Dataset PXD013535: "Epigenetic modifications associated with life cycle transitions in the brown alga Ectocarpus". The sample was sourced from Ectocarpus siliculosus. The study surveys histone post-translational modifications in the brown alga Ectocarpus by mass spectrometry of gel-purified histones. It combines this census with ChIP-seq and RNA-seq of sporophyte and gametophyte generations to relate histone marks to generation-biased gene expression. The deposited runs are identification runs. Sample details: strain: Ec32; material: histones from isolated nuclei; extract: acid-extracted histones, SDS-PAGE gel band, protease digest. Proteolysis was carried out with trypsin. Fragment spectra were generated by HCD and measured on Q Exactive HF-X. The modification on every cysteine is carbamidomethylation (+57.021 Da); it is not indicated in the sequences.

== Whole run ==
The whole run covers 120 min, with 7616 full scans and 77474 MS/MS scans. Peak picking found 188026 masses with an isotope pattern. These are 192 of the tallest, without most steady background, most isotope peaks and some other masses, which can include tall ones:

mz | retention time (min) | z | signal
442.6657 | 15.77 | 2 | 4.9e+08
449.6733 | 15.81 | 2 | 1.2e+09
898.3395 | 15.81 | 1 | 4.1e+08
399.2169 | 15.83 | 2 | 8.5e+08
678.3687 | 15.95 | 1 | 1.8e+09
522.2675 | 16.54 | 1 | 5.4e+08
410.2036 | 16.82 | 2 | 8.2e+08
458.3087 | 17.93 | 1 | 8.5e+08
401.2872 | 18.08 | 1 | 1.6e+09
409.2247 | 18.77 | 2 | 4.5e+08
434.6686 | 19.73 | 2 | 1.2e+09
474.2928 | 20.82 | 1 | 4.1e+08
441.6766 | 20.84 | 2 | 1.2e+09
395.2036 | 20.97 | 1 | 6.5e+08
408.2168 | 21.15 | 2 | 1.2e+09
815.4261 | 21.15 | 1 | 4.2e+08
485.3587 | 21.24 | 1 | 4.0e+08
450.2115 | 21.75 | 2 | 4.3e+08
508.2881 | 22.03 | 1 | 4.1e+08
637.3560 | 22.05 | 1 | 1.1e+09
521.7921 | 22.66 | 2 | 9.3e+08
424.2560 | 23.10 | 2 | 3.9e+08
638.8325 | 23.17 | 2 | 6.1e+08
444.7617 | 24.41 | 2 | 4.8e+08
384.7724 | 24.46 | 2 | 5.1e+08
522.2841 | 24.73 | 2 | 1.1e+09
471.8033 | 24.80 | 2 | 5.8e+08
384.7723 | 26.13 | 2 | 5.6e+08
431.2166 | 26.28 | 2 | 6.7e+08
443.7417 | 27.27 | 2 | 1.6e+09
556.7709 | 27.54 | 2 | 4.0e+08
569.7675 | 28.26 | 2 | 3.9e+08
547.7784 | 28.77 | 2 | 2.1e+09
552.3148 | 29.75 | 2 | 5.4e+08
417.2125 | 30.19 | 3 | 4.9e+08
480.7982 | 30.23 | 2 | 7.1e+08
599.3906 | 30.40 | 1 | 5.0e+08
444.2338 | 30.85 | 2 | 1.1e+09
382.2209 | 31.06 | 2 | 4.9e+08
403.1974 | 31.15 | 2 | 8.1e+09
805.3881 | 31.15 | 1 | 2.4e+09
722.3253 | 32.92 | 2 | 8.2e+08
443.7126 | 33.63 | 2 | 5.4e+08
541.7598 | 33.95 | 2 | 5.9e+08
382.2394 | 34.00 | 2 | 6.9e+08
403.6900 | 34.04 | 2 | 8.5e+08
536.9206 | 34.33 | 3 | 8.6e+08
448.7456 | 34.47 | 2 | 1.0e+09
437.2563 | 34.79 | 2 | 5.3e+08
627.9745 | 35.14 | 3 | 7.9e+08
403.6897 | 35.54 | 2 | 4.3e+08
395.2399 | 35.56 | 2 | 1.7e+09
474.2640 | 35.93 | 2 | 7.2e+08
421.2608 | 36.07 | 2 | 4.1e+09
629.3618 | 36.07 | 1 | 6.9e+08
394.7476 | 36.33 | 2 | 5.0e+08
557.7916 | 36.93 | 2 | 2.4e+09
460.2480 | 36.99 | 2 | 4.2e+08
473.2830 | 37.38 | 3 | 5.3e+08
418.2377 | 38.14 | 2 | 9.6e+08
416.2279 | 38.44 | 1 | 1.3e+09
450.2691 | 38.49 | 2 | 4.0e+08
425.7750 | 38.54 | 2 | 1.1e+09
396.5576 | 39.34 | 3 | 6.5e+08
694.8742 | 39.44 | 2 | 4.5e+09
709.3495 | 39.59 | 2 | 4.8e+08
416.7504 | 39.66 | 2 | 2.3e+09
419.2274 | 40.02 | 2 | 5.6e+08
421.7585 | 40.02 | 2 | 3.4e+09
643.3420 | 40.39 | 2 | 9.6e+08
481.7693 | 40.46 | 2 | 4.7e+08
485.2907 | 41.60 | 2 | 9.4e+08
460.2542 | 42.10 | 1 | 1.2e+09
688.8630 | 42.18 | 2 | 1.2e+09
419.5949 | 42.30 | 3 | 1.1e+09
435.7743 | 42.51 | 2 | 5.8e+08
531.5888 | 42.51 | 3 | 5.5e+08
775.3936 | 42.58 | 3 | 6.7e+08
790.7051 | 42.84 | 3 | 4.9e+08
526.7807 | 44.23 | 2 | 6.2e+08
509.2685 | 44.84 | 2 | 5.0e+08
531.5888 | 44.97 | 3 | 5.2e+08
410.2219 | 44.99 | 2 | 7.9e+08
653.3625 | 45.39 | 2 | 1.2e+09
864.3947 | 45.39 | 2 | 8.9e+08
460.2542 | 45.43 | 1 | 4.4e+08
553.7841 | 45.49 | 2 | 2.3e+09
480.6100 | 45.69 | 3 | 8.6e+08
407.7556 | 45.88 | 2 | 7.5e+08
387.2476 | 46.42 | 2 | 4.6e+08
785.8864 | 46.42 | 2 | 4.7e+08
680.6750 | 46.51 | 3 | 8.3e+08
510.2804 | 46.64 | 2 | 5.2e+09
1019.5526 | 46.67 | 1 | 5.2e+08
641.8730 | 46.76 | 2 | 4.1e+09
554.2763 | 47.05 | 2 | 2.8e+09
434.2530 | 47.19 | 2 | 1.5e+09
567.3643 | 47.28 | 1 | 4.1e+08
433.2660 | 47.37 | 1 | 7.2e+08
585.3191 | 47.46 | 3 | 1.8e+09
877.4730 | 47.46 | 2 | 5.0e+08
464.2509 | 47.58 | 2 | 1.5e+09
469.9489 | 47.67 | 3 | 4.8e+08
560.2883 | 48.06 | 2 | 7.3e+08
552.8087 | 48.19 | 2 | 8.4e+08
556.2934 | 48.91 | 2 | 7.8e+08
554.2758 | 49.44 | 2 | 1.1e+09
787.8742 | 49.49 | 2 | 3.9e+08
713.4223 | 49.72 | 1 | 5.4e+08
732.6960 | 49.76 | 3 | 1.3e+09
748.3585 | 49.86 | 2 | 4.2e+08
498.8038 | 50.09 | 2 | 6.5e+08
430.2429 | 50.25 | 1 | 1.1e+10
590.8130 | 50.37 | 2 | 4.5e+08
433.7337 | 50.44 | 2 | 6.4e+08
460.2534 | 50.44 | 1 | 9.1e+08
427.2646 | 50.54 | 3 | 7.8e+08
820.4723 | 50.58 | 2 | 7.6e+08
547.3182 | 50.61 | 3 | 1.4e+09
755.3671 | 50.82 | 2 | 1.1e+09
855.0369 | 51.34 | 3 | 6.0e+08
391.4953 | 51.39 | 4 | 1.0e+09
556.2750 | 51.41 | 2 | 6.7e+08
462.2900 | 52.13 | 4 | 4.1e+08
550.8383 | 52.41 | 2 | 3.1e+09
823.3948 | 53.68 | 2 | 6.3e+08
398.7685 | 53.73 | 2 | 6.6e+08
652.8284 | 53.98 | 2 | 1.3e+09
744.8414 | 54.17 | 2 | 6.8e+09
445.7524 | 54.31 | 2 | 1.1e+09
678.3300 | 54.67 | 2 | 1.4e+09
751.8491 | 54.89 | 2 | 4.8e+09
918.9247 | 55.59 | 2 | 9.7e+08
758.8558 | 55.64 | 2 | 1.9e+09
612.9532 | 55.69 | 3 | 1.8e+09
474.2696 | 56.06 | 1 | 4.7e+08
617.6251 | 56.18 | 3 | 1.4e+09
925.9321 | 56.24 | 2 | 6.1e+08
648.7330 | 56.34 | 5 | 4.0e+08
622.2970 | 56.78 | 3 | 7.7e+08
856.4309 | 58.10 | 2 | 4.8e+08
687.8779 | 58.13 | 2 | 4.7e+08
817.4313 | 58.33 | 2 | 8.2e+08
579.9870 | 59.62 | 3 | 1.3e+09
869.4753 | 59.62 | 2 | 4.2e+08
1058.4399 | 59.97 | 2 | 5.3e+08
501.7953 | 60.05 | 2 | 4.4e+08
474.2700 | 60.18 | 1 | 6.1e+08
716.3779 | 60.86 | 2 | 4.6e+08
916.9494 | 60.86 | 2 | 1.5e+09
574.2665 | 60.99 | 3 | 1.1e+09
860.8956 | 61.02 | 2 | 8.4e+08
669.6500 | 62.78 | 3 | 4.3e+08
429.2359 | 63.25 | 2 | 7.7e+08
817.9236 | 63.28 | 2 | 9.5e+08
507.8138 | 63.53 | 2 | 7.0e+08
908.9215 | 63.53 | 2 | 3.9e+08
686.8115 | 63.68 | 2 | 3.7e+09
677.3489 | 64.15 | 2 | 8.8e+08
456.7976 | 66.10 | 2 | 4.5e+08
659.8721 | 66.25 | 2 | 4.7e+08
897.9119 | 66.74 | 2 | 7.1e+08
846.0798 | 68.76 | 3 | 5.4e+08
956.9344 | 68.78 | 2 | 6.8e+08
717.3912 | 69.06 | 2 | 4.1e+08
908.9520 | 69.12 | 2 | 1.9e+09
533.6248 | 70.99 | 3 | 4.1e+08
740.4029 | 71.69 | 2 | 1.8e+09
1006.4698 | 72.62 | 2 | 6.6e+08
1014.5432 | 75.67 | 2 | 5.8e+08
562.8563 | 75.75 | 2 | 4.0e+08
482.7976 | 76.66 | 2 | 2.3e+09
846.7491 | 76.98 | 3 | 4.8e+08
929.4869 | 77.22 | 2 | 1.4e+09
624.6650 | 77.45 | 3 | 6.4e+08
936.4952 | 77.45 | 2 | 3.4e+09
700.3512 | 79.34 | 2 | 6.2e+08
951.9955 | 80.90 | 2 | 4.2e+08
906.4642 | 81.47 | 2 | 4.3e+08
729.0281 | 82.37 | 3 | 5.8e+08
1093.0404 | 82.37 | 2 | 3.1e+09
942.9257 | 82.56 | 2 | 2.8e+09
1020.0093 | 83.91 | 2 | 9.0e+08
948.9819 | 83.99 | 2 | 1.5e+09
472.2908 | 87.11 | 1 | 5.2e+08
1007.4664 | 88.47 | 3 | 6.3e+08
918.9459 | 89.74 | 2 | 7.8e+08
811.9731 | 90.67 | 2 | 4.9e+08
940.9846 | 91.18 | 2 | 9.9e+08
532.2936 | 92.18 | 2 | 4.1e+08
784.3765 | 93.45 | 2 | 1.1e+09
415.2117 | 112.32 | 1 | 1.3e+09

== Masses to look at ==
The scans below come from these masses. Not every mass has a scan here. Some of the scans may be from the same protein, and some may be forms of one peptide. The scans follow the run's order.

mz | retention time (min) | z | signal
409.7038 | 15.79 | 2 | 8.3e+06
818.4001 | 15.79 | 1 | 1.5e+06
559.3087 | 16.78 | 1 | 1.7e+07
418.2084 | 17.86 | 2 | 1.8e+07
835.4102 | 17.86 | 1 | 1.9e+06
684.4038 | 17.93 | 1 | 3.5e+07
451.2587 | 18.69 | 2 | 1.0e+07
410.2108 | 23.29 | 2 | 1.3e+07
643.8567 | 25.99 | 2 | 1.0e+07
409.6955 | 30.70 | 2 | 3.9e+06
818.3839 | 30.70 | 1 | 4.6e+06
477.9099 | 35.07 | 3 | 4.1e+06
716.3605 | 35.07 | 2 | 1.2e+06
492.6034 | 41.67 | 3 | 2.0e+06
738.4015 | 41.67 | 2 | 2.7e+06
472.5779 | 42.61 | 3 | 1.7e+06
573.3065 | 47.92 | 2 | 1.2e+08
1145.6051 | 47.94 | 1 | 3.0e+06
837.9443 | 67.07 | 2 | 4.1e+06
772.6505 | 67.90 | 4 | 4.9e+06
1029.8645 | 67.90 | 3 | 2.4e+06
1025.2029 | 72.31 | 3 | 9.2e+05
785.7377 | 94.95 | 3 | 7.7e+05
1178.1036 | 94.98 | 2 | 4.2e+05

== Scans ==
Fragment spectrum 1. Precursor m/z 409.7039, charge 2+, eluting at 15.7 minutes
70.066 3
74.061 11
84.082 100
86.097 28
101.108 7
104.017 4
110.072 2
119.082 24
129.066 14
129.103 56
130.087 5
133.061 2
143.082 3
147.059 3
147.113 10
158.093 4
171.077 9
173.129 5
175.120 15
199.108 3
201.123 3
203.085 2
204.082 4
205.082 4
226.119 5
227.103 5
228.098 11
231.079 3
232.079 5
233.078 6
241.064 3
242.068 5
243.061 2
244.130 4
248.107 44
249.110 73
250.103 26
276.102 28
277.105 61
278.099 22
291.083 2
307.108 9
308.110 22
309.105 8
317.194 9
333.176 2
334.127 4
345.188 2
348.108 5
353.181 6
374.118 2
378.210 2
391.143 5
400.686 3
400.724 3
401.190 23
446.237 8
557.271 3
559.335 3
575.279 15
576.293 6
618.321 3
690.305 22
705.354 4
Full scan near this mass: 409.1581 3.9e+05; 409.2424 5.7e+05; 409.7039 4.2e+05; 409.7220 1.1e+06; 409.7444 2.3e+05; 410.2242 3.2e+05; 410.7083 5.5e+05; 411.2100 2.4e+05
Putative peptide: KDEEAAR (prob. 90%)
Ions assigned: 84.082 Imm-K-17, 101.108 a1, 158.093 y1-17, 175.120 y1, 226.119 b2-18, 227.103 b2-17, 244.130 b2, 317.194 y3, 401.190 precursor-17^2+, 446.237 y4, 557.271 y5-18, 575.279 y5, 690.305 y6

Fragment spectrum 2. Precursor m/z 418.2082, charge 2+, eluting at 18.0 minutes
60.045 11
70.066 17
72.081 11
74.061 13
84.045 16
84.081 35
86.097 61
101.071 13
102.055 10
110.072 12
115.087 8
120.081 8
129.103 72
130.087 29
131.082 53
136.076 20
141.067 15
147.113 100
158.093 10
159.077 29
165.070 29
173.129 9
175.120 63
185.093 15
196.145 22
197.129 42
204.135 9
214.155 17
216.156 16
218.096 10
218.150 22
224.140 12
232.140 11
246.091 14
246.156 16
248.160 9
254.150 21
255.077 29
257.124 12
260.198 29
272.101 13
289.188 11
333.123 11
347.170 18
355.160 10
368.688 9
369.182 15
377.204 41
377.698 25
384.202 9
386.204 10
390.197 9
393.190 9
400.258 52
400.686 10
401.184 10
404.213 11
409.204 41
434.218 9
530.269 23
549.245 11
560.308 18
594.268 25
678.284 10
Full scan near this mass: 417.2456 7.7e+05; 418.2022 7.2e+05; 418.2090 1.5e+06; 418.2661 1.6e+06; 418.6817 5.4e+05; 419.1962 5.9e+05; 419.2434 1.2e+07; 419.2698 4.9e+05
Putative peptide: QLSNM[Oxidation]AR (prob. 95%)
Ions assigned: 60.045 Imm-S, 84.045 Imm-Q-17, 86.097 Imm-L/I, 101.071 a1, 158.093 y1-17, 175.120 y1, 214.155 a2, 224.140 b2-18, 246.156 y2, 393.190 y3, 409.204 precursor-18^2+, 530.269 y5-64, 594.268 y5

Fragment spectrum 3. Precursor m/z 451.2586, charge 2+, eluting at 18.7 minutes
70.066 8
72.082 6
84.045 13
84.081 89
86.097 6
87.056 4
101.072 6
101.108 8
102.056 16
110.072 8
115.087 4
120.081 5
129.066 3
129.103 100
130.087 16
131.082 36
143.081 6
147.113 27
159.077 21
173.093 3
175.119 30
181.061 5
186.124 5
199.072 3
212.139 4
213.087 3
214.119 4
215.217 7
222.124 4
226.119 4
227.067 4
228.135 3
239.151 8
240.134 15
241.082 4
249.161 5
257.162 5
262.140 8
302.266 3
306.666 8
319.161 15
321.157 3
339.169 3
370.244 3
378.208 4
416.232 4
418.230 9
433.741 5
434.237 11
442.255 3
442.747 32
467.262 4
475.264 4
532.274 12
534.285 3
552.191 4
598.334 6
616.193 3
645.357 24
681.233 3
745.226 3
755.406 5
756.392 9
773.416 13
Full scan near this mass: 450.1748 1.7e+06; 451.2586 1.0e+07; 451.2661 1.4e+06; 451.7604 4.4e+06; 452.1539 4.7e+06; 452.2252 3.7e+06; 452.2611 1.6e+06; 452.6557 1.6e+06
Putative peptide: KQINVGDK (prob. 99%)
Ions assigned: 72.082 Imm-V, 84.045 Imm-Q-17, 84.081 Imm-K-17, 86.097 Imm-L/I, 87.056 Imm-N, 101.072 Imm-Q, 101.108 a1, 129.103 y1-18, 130.087 y1-17, 147.113 y1, 239.151 b2-18, 240.134 b2-17, 257.162 b2, 262.140 y2, 319.161 y3, 370.244 b3, 378.208 b7^2+, 418.230 y4, 442.255 precursor-18^2+, 442.747 precursor-17^2+, 467.262 b4-17, 532.274 y5, 645.357 y6, 755.406 b7, 756.392 y7-17, 773.416 y7

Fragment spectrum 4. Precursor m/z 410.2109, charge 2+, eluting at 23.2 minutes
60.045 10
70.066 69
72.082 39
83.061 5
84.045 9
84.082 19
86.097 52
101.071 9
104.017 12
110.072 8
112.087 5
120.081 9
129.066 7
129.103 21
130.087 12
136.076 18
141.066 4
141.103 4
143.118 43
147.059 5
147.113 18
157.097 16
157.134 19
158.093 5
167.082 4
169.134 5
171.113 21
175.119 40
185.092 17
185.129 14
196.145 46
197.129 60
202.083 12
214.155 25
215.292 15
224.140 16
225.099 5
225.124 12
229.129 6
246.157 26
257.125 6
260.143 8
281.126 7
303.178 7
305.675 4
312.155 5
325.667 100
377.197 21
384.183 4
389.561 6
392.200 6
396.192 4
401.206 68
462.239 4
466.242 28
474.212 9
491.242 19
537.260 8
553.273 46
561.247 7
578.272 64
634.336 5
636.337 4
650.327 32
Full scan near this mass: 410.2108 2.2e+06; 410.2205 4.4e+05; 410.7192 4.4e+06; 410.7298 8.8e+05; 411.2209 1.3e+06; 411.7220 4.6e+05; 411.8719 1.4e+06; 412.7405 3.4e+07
Compared with scan 2, this peptide measures about 15.99 Da lighter. The peaks in common include that scan's y1 and y2. Moved by the same mass: that scan's y3 to 377.197, y5 to 578.272.
Putative peptide: QLSNMAR (prob. 99%)
Ions assigned: 60.045 Imm-S, 84.045 Imm-Q-17, 86.097 Imm-L/I, 101.071 a1, 112.087 Imm-R-17, 158.093 y1-17, 175.119 y1, 214.155 a2, 224.140 b2-18, 225.124 b2-17, 229.129 y2-17, 246.157 y2, 281.126 y5-17^2+, 312.155 b3-17, 377.197 y3, 401.206 precursor-18^2+, 474.212 y4-17, 491.242 y4, 561.247 y5-17, 578.272 y5

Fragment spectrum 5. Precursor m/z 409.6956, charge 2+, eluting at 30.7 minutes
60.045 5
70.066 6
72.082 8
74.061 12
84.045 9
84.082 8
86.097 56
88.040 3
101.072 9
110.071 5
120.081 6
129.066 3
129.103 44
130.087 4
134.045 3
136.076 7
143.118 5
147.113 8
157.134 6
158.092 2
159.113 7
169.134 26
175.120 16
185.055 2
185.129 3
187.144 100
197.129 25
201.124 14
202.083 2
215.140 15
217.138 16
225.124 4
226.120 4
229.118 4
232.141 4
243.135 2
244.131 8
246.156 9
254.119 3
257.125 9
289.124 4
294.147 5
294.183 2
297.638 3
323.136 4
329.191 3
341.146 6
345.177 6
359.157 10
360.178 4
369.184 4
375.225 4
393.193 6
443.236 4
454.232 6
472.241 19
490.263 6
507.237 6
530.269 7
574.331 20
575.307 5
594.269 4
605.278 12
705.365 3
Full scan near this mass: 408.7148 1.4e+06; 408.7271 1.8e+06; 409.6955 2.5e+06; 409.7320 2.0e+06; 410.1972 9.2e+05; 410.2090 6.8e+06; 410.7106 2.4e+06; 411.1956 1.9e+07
Relative to scan 2, the neutral mass is about 17.03 Da lighter. Shared peaks include scan 2's y1, y2, y3 and y5.
Putative peptide: [Gln->pyro-Glu]-QLSNM[Oxidation]AR (prob. 99%)
Ions assigned: 60.045 Imm-S, 84.045 a1, 86.097 Imm-L/I, 101.072 Imm-Q, 158.092 y1-17, 175.120 y1, 197.129 a2, 225.124 b2, 246.156 y2, 254.119 y4^2+, 289.124 y5-17^2+, 294.147 b3-18, 297.638 y5^2+, 345.177 y6-18^2+, 393.193 y3, 443.236 y4-64, 507.237 y4, 530.269 y5-64, 594.269 y5

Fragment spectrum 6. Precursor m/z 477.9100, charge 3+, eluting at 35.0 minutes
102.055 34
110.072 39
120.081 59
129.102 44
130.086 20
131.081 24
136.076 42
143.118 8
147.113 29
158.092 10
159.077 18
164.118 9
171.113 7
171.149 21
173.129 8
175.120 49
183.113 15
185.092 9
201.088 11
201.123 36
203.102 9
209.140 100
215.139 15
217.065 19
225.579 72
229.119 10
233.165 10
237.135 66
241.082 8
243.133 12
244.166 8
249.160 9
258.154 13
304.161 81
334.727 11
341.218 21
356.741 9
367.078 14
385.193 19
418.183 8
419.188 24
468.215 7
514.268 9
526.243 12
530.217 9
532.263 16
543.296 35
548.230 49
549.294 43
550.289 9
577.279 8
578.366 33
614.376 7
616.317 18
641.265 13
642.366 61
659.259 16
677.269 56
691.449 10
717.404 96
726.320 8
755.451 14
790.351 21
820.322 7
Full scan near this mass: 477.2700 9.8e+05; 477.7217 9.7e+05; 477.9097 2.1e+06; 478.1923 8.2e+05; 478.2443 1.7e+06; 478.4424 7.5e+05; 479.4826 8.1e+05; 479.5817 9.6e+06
Putative peptide: KPM[Oxidation]GLVLEEDER (prob. 99%)
Ions assigned: 102.055 Imm-E, 158.092 y1-17, 175.120 y1, 304.161 y2, 419.188 y3, 514.268 internal PM[Oxidation]GLV, 530.217 y4-18, 543.296 b5, 548.230 y4, 578.366 b6-64, 642.366 b6, 659.259 y5-18, 677.269 y5, 691.449 b7-64, 755.451 b7, 790.351 y6

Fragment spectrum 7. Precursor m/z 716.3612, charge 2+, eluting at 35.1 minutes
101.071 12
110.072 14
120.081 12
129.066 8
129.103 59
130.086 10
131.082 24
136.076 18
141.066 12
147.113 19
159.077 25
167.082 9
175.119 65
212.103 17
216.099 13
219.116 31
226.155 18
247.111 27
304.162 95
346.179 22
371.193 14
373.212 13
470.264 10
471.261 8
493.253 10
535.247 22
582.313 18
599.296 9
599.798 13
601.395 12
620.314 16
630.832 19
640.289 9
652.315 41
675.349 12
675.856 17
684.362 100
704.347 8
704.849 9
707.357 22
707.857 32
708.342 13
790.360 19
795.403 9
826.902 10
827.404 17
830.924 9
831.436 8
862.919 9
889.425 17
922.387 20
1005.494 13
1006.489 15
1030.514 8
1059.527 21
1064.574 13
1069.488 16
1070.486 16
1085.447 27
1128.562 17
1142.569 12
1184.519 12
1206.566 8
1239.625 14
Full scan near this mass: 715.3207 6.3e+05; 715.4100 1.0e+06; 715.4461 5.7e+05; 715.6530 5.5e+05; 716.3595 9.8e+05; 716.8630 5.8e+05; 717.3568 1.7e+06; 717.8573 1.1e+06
The same neutral mass as scan 6, at another charge and at about the same time. Shared peaks include scan 6's y1, y2 and y6.
Putative peptide: KPM[Oxidation]GLVLEEDER (prob. 99%)
Ions assigned: 175.119 y1, 226.155 b2, 304.162 y2, 620.314 y11-64^2+, 652.315 y11^2+, 684.362 precursor-64^2+, 707.357 precursor-18^2+, 707.857 precursor-18^2+ 13C, 790.360 y6, 889.425 y7, 1059.527 y9, 1128.562 b10, 1142.569 y10-64, 1206.566 y10, 1239.625 y11-64

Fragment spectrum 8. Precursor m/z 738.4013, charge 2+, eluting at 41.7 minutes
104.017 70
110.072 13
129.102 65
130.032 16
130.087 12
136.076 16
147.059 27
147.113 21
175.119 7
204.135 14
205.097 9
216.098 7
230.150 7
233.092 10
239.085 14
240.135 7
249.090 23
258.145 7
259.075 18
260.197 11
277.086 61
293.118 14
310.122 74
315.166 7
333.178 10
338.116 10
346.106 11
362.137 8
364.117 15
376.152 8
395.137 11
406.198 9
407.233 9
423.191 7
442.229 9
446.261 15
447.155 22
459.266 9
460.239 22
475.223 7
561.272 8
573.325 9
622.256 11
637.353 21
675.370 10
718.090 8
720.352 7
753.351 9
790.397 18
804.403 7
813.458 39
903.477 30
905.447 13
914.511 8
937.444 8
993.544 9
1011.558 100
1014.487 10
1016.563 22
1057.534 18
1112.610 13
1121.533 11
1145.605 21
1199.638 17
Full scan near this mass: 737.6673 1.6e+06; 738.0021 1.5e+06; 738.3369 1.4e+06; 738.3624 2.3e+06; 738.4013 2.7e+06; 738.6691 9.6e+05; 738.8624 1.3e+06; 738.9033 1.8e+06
Putative peptide: TTKEIIDASQELK (prob. 99%)
Ions assigned: 129.102 y1-18, 130.087 y1-17, 147.113 y1, 260.197 y2, 442.229 b4-18, 460.239 b4, 573.325 b5, 637.353 y11^2+, 675.370 y6, 790.397 y7, 903.477 y8, 1016.563 y9, 1145.605 y10
Apparently also in the isolation window: M[Oxidation]ESTPTPSAVAAAAR [z=2] - 175.119 y1, 277.086 b2, 364.117 b3, 459.266 y5, 813.458 y9, 914.511 y10, 1011.558 y11, 1112.610 y12, 1199.638 y13

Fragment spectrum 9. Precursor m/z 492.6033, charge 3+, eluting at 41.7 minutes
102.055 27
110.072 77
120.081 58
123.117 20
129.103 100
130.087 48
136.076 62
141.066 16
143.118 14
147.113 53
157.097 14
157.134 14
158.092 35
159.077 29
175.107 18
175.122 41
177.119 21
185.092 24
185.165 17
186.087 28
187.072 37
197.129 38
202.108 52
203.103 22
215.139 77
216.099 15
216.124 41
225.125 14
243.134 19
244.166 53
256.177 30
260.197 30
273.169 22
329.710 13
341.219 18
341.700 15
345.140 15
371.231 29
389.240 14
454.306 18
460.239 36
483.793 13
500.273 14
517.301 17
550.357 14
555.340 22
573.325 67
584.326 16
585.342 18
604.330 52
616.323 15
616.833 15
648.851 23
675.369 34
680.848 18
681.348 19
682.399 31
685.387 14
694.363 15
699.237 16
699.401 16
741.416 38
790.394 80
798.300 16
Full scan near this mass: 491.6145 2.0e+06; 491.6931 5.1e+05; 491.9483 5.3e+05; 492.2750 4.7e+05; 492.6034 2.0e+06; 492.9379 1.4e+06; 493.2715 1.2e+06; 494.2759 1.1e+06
The same neutral mass as scan 8, at another charge and at about the same time. Recurring here: scan 8's b4, b5, y1, y2, y6 and y7.
Putative peptide: TTKEIIDASQELK (prob. 99%)
Ions assigned: 102.055 Imm-E, 129.103 y1-18, 130.087 y1-17, 147.113 y1, 157.097 b3-18^2+, 175.107 a2, 185.092 b2-18, 203.103 b2, 260.197 y2, 345.140 internal SQE, 371.231 y3-18, 389.240 y3, 460.239 b4, 500.273 y4-17, 517.301 y4, 573.325 b5, 604.330 y5, 675.369 y6, 790.394 y7

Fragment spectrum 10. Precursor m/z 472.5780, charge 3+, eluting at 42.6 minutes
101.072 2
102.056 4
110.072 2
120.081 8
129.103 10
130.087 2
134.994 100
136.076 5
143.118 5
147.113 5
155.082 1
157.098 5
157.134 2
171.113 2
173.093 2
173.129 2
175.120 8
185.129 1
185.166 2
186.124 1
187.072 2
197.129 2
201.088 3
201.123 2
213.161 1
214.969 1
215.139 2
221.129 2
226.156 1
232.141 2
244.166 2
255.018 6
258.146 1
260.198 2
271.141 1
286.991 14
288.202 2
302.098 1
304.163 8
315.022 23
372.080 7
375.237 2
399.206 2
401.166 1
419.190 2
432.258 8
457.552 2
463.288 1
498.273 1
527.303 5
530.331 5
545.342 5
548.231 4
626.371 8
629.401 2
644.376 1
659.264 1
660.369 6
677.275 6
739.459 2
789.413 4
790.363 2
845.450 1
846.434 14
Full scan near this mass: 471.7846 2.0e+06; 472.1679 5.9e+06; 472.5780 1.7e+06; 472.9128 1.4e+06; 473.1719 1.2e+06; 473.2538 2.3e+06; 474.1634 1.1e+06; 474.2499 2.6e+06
Relative to scan 7, this peptide measures about 16.00 Da lighter. Shared peaks include that scan's b2, y1, y2 and y6.
Putative peptide: KPMGLVLEEDER (prob. 90%)
Ions assigned: 102.056 Imm-E, 175.120 y1, 226.156 b2, 304.163 y2, 419.190 y3, 527.303 b5, 548.231 y4, 626.371 b6, 659.264 y5-18, 677.275 y5, 739.459 b7, 790.363 y6

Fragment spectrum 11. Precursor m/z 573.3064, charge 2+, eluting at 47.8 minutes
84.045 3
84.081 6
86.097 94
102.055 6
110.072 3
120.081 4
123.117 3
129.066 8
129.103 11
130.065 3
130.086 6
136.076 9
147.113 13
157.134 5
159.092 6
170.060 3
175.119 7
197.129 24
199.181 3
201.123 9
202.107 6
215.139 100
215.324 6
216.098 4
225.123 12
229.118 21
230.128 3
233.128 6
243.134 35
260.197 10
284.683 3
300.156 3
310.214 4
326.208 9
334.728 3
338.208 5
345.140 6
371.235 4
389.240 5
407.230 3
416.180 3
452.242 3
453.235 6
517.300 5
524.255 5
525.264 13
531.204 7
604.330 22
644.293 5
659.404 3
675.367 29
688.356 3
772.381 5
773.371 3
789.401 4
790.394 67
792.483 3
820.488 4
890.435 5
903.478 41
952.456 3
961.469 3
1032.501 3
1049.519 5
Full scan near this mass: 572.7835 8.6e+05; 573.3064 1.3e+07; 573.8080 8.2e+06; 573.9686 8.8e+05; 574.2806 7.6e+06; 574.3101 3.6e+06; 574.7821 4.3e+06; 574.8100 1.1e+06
Against scan 8, this peptide measures about 330.19 Da lighter. Shared peaks include scan 8's y1, y2, y6, y7 and y8. Moved by the same mass: scan 8's b5 to 243.134 (b2 here).
Putative peptide: EIIDASQELK (prob. 99%)
Ions assigned: 84.045 Imm-E-18, 84.081 Imm-K-17, 86.097 Imm-L/I, 102.055 a1, 129.103 y1-18, 130.086 y1-17, 147.113 y1, 201.123 internal ID-28, 215.139 a2, 216.098 internal SQ, 225.123 b2-18, 229.118 internal ID, 243.134 b2, 260.197 y2, 300.156 internal IDA, 338.208 b3-18, 345.140 internal SQE, 389.240 y3, 416.180 internal ASQE, 452.242 y8^2+, 453.235 b4-18, 517.300 y4, 604.330 y5, 675.367 y6, 772.381 y7-18, 773.371 y7-17, 790.394 y7, 903.478 y8

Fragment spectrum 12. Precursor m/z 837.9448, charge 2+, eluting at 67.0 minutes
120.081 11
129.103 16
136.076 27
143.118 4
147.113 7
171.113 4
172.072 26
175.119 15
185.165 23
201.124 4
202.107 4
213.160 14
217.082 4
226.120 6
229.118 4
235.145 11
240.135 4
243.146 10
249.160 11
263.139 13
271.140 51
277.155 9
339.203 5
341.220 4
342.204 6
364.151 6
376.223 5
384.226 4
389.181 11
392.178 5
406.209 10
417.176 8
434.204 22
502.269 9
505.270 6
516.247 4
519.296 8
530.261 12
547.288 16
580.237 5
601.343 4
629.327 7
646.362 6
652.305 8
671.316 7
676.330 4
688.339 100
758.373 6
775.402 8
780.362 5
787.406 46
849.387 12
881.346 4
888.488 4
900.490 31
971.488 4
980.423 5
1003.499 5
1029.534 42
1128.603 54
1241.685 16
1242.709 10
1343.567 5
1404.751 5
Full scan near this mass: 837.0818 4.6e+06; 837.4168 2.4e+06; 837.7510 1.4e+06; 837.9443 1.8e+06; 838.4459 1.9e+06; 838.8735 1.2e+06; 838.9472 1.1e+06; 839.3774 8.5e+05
Putative peptide: GNVYIVEIVPGSNASR (prob. 98%)
Ions assigned: 136.076 Imm-Y, 172.072 b2, 175.119 y1, 185.165 internal IV-28, 201.124 internal VE-28, 213.160 internal IV, 229.118 internal VE, 235.145 internal VY-28, 243.146 a3, 249.160 internal YI-28, 263.139 internal VY, 271.140 b3, 277.155 internal YI, 342.204 internal IVE, 376.223 internal VYI, 406.209 a4, 417.176 b4-17, 434.204 b4, 505.270 internal YIVE, 519.296 a5, 530.261 b5-17, 547.288 b5, 629.327 b6-17, 646.362 b6, 671.316 y7-17, 688.339 y7, 758.373 b7-17, 775.402 b7, 787.406 y8, 888.488 b8, 900.490 y9, 1029.534 y10, 1128.603 y11, 1241.685 y12, 1404.751 y13

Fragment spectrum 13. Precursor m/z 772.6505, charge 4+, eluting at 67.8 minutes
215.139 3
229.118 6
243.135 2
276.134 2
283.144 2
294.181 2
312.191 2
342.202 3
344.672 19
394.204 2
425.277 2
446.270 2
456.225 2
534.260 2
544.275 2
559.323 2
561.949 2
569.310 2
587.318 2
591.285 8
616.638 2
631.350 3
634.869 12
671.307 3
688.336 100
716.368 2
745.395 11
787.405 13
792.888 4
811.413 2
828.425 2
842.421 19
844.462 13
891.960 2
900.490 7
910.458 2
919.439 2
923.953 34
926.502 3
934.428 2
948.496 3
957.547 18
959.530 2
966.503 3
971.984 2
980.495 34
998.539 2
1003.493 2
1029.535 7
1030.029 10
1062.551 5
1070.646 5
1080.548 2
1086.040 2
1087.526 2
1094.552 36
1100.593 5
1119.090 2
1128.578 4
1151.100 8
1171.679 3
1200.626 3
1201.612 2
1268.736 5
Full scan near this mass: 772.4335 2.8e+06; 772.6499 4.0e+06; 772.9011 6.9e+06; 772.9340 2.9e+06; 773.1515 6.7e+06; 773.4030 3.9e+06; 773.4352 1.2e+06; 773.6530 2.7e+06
Relative to scan 12, the neutral mass is about 1412.70 Da heavier. Shared peaks include scan 12's y7, y8, y9 and y10.
Putative peptide: KPM[Oxidation]GLVLEEDERGNVYIVEIVPGSNASR (prob. 90%)
Ions assigned: 215.139 internal LE-28, 229.118 internal VE, 243.135 internal LE, 342.202 internal VLE, 344.672 y7^2+, 394.204 y8^2+, 534.260 y5, 561.949 b15^3+, 591.285 y6, 671.307 y7-17, 688.336 y7, 787.405 y8, 792.888 b14^2+, 842.421 b15^2+, 900.490 y9, 923.953 b16^2+, 971.984 b17-17^2+, 980.495 b17^2+, 1029.535 y10, 1030.029 b18^2+, 1086.040 b19-17^2+, 1094.552 b19^2+, 1151.100 b20^2+, 1200.626 b21^2+

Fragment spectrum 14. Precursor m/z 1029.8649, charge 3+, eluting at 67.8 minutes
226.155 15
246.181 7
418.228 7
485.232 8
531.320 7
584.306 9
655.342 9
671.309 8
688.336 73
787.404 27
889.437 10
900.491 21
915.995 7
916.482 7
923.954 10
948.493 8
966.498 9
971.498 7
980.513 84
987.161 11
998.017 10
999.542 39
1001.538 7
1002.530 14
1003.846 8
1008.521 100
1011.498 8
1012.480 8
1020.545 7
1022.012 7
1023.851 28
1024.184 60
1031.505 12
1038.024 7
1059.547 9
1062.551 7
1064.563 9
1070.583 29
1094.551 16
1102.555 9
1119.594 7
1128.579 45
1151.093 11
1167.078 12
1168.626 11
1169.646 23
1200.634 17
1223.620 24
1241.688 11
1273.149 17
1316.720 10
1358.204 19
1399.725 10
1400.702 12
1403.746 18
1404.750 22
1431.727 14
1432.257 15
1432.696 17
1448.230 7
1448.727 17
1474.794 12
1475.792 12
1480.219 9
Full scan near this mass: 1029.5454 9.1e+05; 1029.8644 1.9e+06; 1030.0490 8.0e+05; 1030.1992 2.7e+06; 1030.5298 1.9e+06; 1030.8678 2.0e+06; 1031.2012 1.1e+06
Same neutral mass as scan 13, at another charge and at about the same time. Shared peaks include scan 13's b16^2+, b17^2+, b19^2+, b20^2+, b21^2+, y7, y8 and y9.
Putative peptide: KPM[Oxidation]GLVLEEDERGNVYIVEIVPGSNASR (prob. 95%)
Ions assigned: 226.155 b2, 671.309 y7-17, 688.336 y7, 787.404 y8, 900.491 y9, 915.995 y17^2+, 923.954 b16^2+, 971.498 b17-18^2+, 980.513 b17^2+, 987.161 y27^3+, 1023.851 precursor-18^3+, 1024.184 precursor-17^3+, 1038.024 y19^2+, 1064.563 b10-64, 1094.551 b19^2+, 1102.555 y20^2+, 1128.579 b10, 1151.093 b20^2+, 1167.078 y21^2+, 1200.634 b21^2+, 1223.620 y22^2+, 1241.688 y12, 1273.149 y23^2+, 1358.204 y25^2+, 1399.725 y26-64^2+, 1404.750 y13, 1431.727 y26^2+, 1448.230 b27-18^2+, 1448.727 b27-17^2+
Apparently also in the isolation window: VPSTAQASFVAPNASVIGDVK [z=2] - 246.181 y2, 418.228 y4, 584.306 b6, 655.342 b7, 889.437 b9, 999.542 y10, 1059.547 b11, 1070.583 y11, 1169.646 y12, 1316.720 y13, 1403.746 y14, 1474.794 y15

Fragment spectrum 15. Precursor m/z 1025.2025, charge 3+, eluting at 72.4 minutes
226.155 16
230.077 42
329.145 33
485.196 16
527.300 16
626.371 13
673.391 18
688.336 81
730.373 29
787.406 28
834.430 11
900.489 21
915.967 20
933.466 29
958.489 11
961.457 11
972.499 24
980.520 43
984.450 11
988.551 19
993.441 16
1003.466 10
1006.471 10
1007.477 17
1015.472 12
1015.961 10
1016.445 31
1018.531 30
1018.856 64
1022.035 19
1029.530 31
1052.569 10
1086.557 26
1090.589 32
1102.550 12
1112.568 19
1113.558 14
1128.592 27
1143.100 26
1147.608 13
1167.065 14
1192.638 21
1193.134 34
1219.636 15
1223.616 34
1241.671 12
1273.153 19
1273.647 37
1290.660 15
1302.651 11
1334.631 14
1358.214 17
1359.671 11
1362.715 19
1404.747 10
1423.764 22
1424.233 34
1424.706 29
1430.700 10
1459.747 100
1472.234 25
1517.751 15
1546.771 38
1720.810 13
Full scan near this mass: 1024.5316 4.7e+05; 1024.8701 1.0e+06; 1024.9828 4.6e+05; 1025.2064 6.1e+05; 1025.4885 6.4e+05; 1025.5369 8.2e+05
Putative peptide: KPMGLVLEEDERGNVYIVEIVPGSNASR isolated at M+2 (prob. 99%)
Ions assigned: 226.155 b2, 527.300 b5, 626.371 b6, 688.336 y7, 787.406 y8, 834.430 b15^2+, 900.489 y9, 915.967 b16^2+, 972.499 b17^2+, 980.520 y18^2+, 1018.531 precursor-18^3+, 1018.856 precursor-17^3+, 1022.035 b18^2+, 1029.530 y10, 1086.557 b19^2+, 1102.550 y20^2+, 1112.568 b10, 1128.592 y11, 1143.100 b20^2+, 1167.065 y21^2+, 1192.638 b21^2+, 1193.134 b21^2+ 13C, 1223.616 y22^2+, 1241.671 y12, 1273.153 y23^2+, 1273.647 y23^2+ 13C, 1358.214 y25^2+, 1404.747 y13, 1472.234 y27^2+

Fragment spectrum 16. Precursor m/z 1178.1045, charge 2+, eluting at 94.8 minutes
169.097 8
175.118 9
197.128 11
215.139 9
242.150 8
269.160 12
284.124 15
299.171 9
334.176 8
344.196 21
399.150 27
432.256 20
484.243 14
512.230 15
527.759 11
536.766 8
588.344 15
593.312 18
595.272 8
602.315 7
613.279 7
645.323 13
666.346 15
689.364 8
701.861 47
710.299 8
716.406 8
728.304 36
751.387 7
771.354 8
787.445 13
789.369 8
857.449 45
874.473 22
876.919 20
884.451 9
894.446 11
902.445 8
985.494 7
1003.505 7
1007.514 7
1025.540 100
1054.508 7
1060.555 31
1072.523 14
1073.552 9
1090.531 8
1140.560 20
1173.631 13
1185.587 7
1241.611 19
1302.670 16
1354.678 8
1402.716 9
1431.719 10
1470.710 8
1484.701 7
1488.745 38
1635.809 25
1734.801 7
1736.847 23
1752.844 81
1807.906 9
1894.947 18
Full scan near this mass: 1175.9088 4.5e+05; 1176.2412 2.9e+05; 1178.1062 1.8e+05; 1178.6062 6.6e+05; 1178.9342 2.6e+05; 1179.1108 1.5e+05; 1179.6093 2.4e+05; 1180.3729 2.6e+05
Putative peptide: ITFVSATFGEEIWSAQGVGLSR (prob. 99%)
Ions assigned: 175.118 y1, 197.128 b2-18, 215.139 b2, 334.176 internal FVS, 344.196 b3-18, 432.256 y4, 588.344 y6, 716.406 y7, 787.445 y8, 857.449 y9-17, 874.473 y9, 1060.555 y10, 1173.631 y11, 1302.670 y12, 1431.719 y13, 1488.745 y14, 1635.809 y15, 1736.847 y16, 1807.906 y17, 1894.947 y18

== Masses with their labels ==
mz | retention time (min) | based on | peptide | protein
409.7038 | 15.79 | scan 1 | KDEEAAR | PDZ domain-containing protein (D8LTE7)
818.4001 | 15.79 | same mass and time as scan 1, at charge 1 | KDEEAAR | PDZ domain-containing protein (D8LTE7)
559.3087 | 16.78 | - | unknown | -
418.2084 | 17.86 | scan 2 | QLSNM[Oxidation]AR | PDZ domain-containing protein (D8LTE7)
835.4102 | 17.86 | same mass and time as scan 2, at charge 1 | QLSNM[Oxidation]AR | PDZ domain-containing protein (D8LTE7)
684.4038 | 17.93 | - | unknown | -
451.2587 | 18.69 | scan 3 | KQINVGDK | PDZ domain-containing protein (D8LTE7)
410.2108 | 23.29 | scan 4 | QLSNMAR | PDZ domain-containing protein (D8LTE7)
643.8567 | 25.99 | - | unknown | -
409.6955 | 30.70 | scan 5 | [Gln->pyro-Glu]-QLSNM[Oxidation]AR | PDZ domain-containing protein (D8LTE7)
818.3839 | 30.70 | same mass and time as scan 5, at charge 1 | [Gln->pyro-Glu]-QLSNM[Oxidation]AR | PDZ domain-containing protein (D8LTE7)
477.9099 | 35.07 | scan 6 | KPM[Oxidation]GLVLEEDER | PDZ domain-containing protein (D8LTE7)
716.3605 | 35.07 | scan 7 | KPM[Oxidation]GLVLEEDER | PDZ domain-containing protein (D8LTE7)
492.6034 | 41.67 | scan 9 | TTKEIIDASQELK | atpE
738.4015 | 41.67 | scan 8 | TTKEIIDASQELK | atpE
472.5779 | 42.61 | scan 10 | KPMGLVLEEDER | PDZ domain-containing protein (D8LTE7)
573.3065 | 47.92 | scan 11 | EIIDASQELK | atpE
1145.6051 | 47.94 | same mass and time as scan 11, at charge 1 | EIIDASQELK | atpE
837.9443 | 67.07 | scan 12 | GNVYIVEIVPGSNASR | PDZ domain-containing protein (D8LTE7)
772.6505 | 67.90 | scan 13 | KPM[Oxidation]GLVLEEDERGNVYIVEIVPGSNASR | PDZ domain-containing protein (D8LTE7)
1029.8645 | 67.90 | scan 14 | KPM[Oxidation]GLVLEEDERGNVYIVEIVPGSNASR | PDZ domain-containing protein (D8LTE7)
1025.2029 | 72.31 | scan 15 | KPMGLVLEEDERGNVYIVEIVPGSNASR isolated at M+2 | PDZ domain-containing protein (D8LTE7)
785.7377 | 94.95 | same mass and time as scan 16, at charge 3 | ITFVSATFGEEIWSAQGVGLSR | PDZ domain-containing protein (D8LTE7)
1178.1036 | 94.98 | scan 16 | ITFVSATFGEEIWSAQGVGLSR | PDZ domain-containing protein (D8LTE7)

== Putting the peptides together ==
- Scans 1, 2, 3, 4, 5, 6, 7, 10, 12, 13, 14, 15 and 16: 7 peptides of PDZ domain-containing protein (Esi_0082_0088, D8LTE7). These scans cover residues 60-73, 89-116 and 118-147 of its 218 residues.
- Scans 8, 9 and 11: 2 peptides of ATP synthase CF1 subunit epsilon (atpE, D1J7B3). These scans cover residues 108-120 of its 132 residues.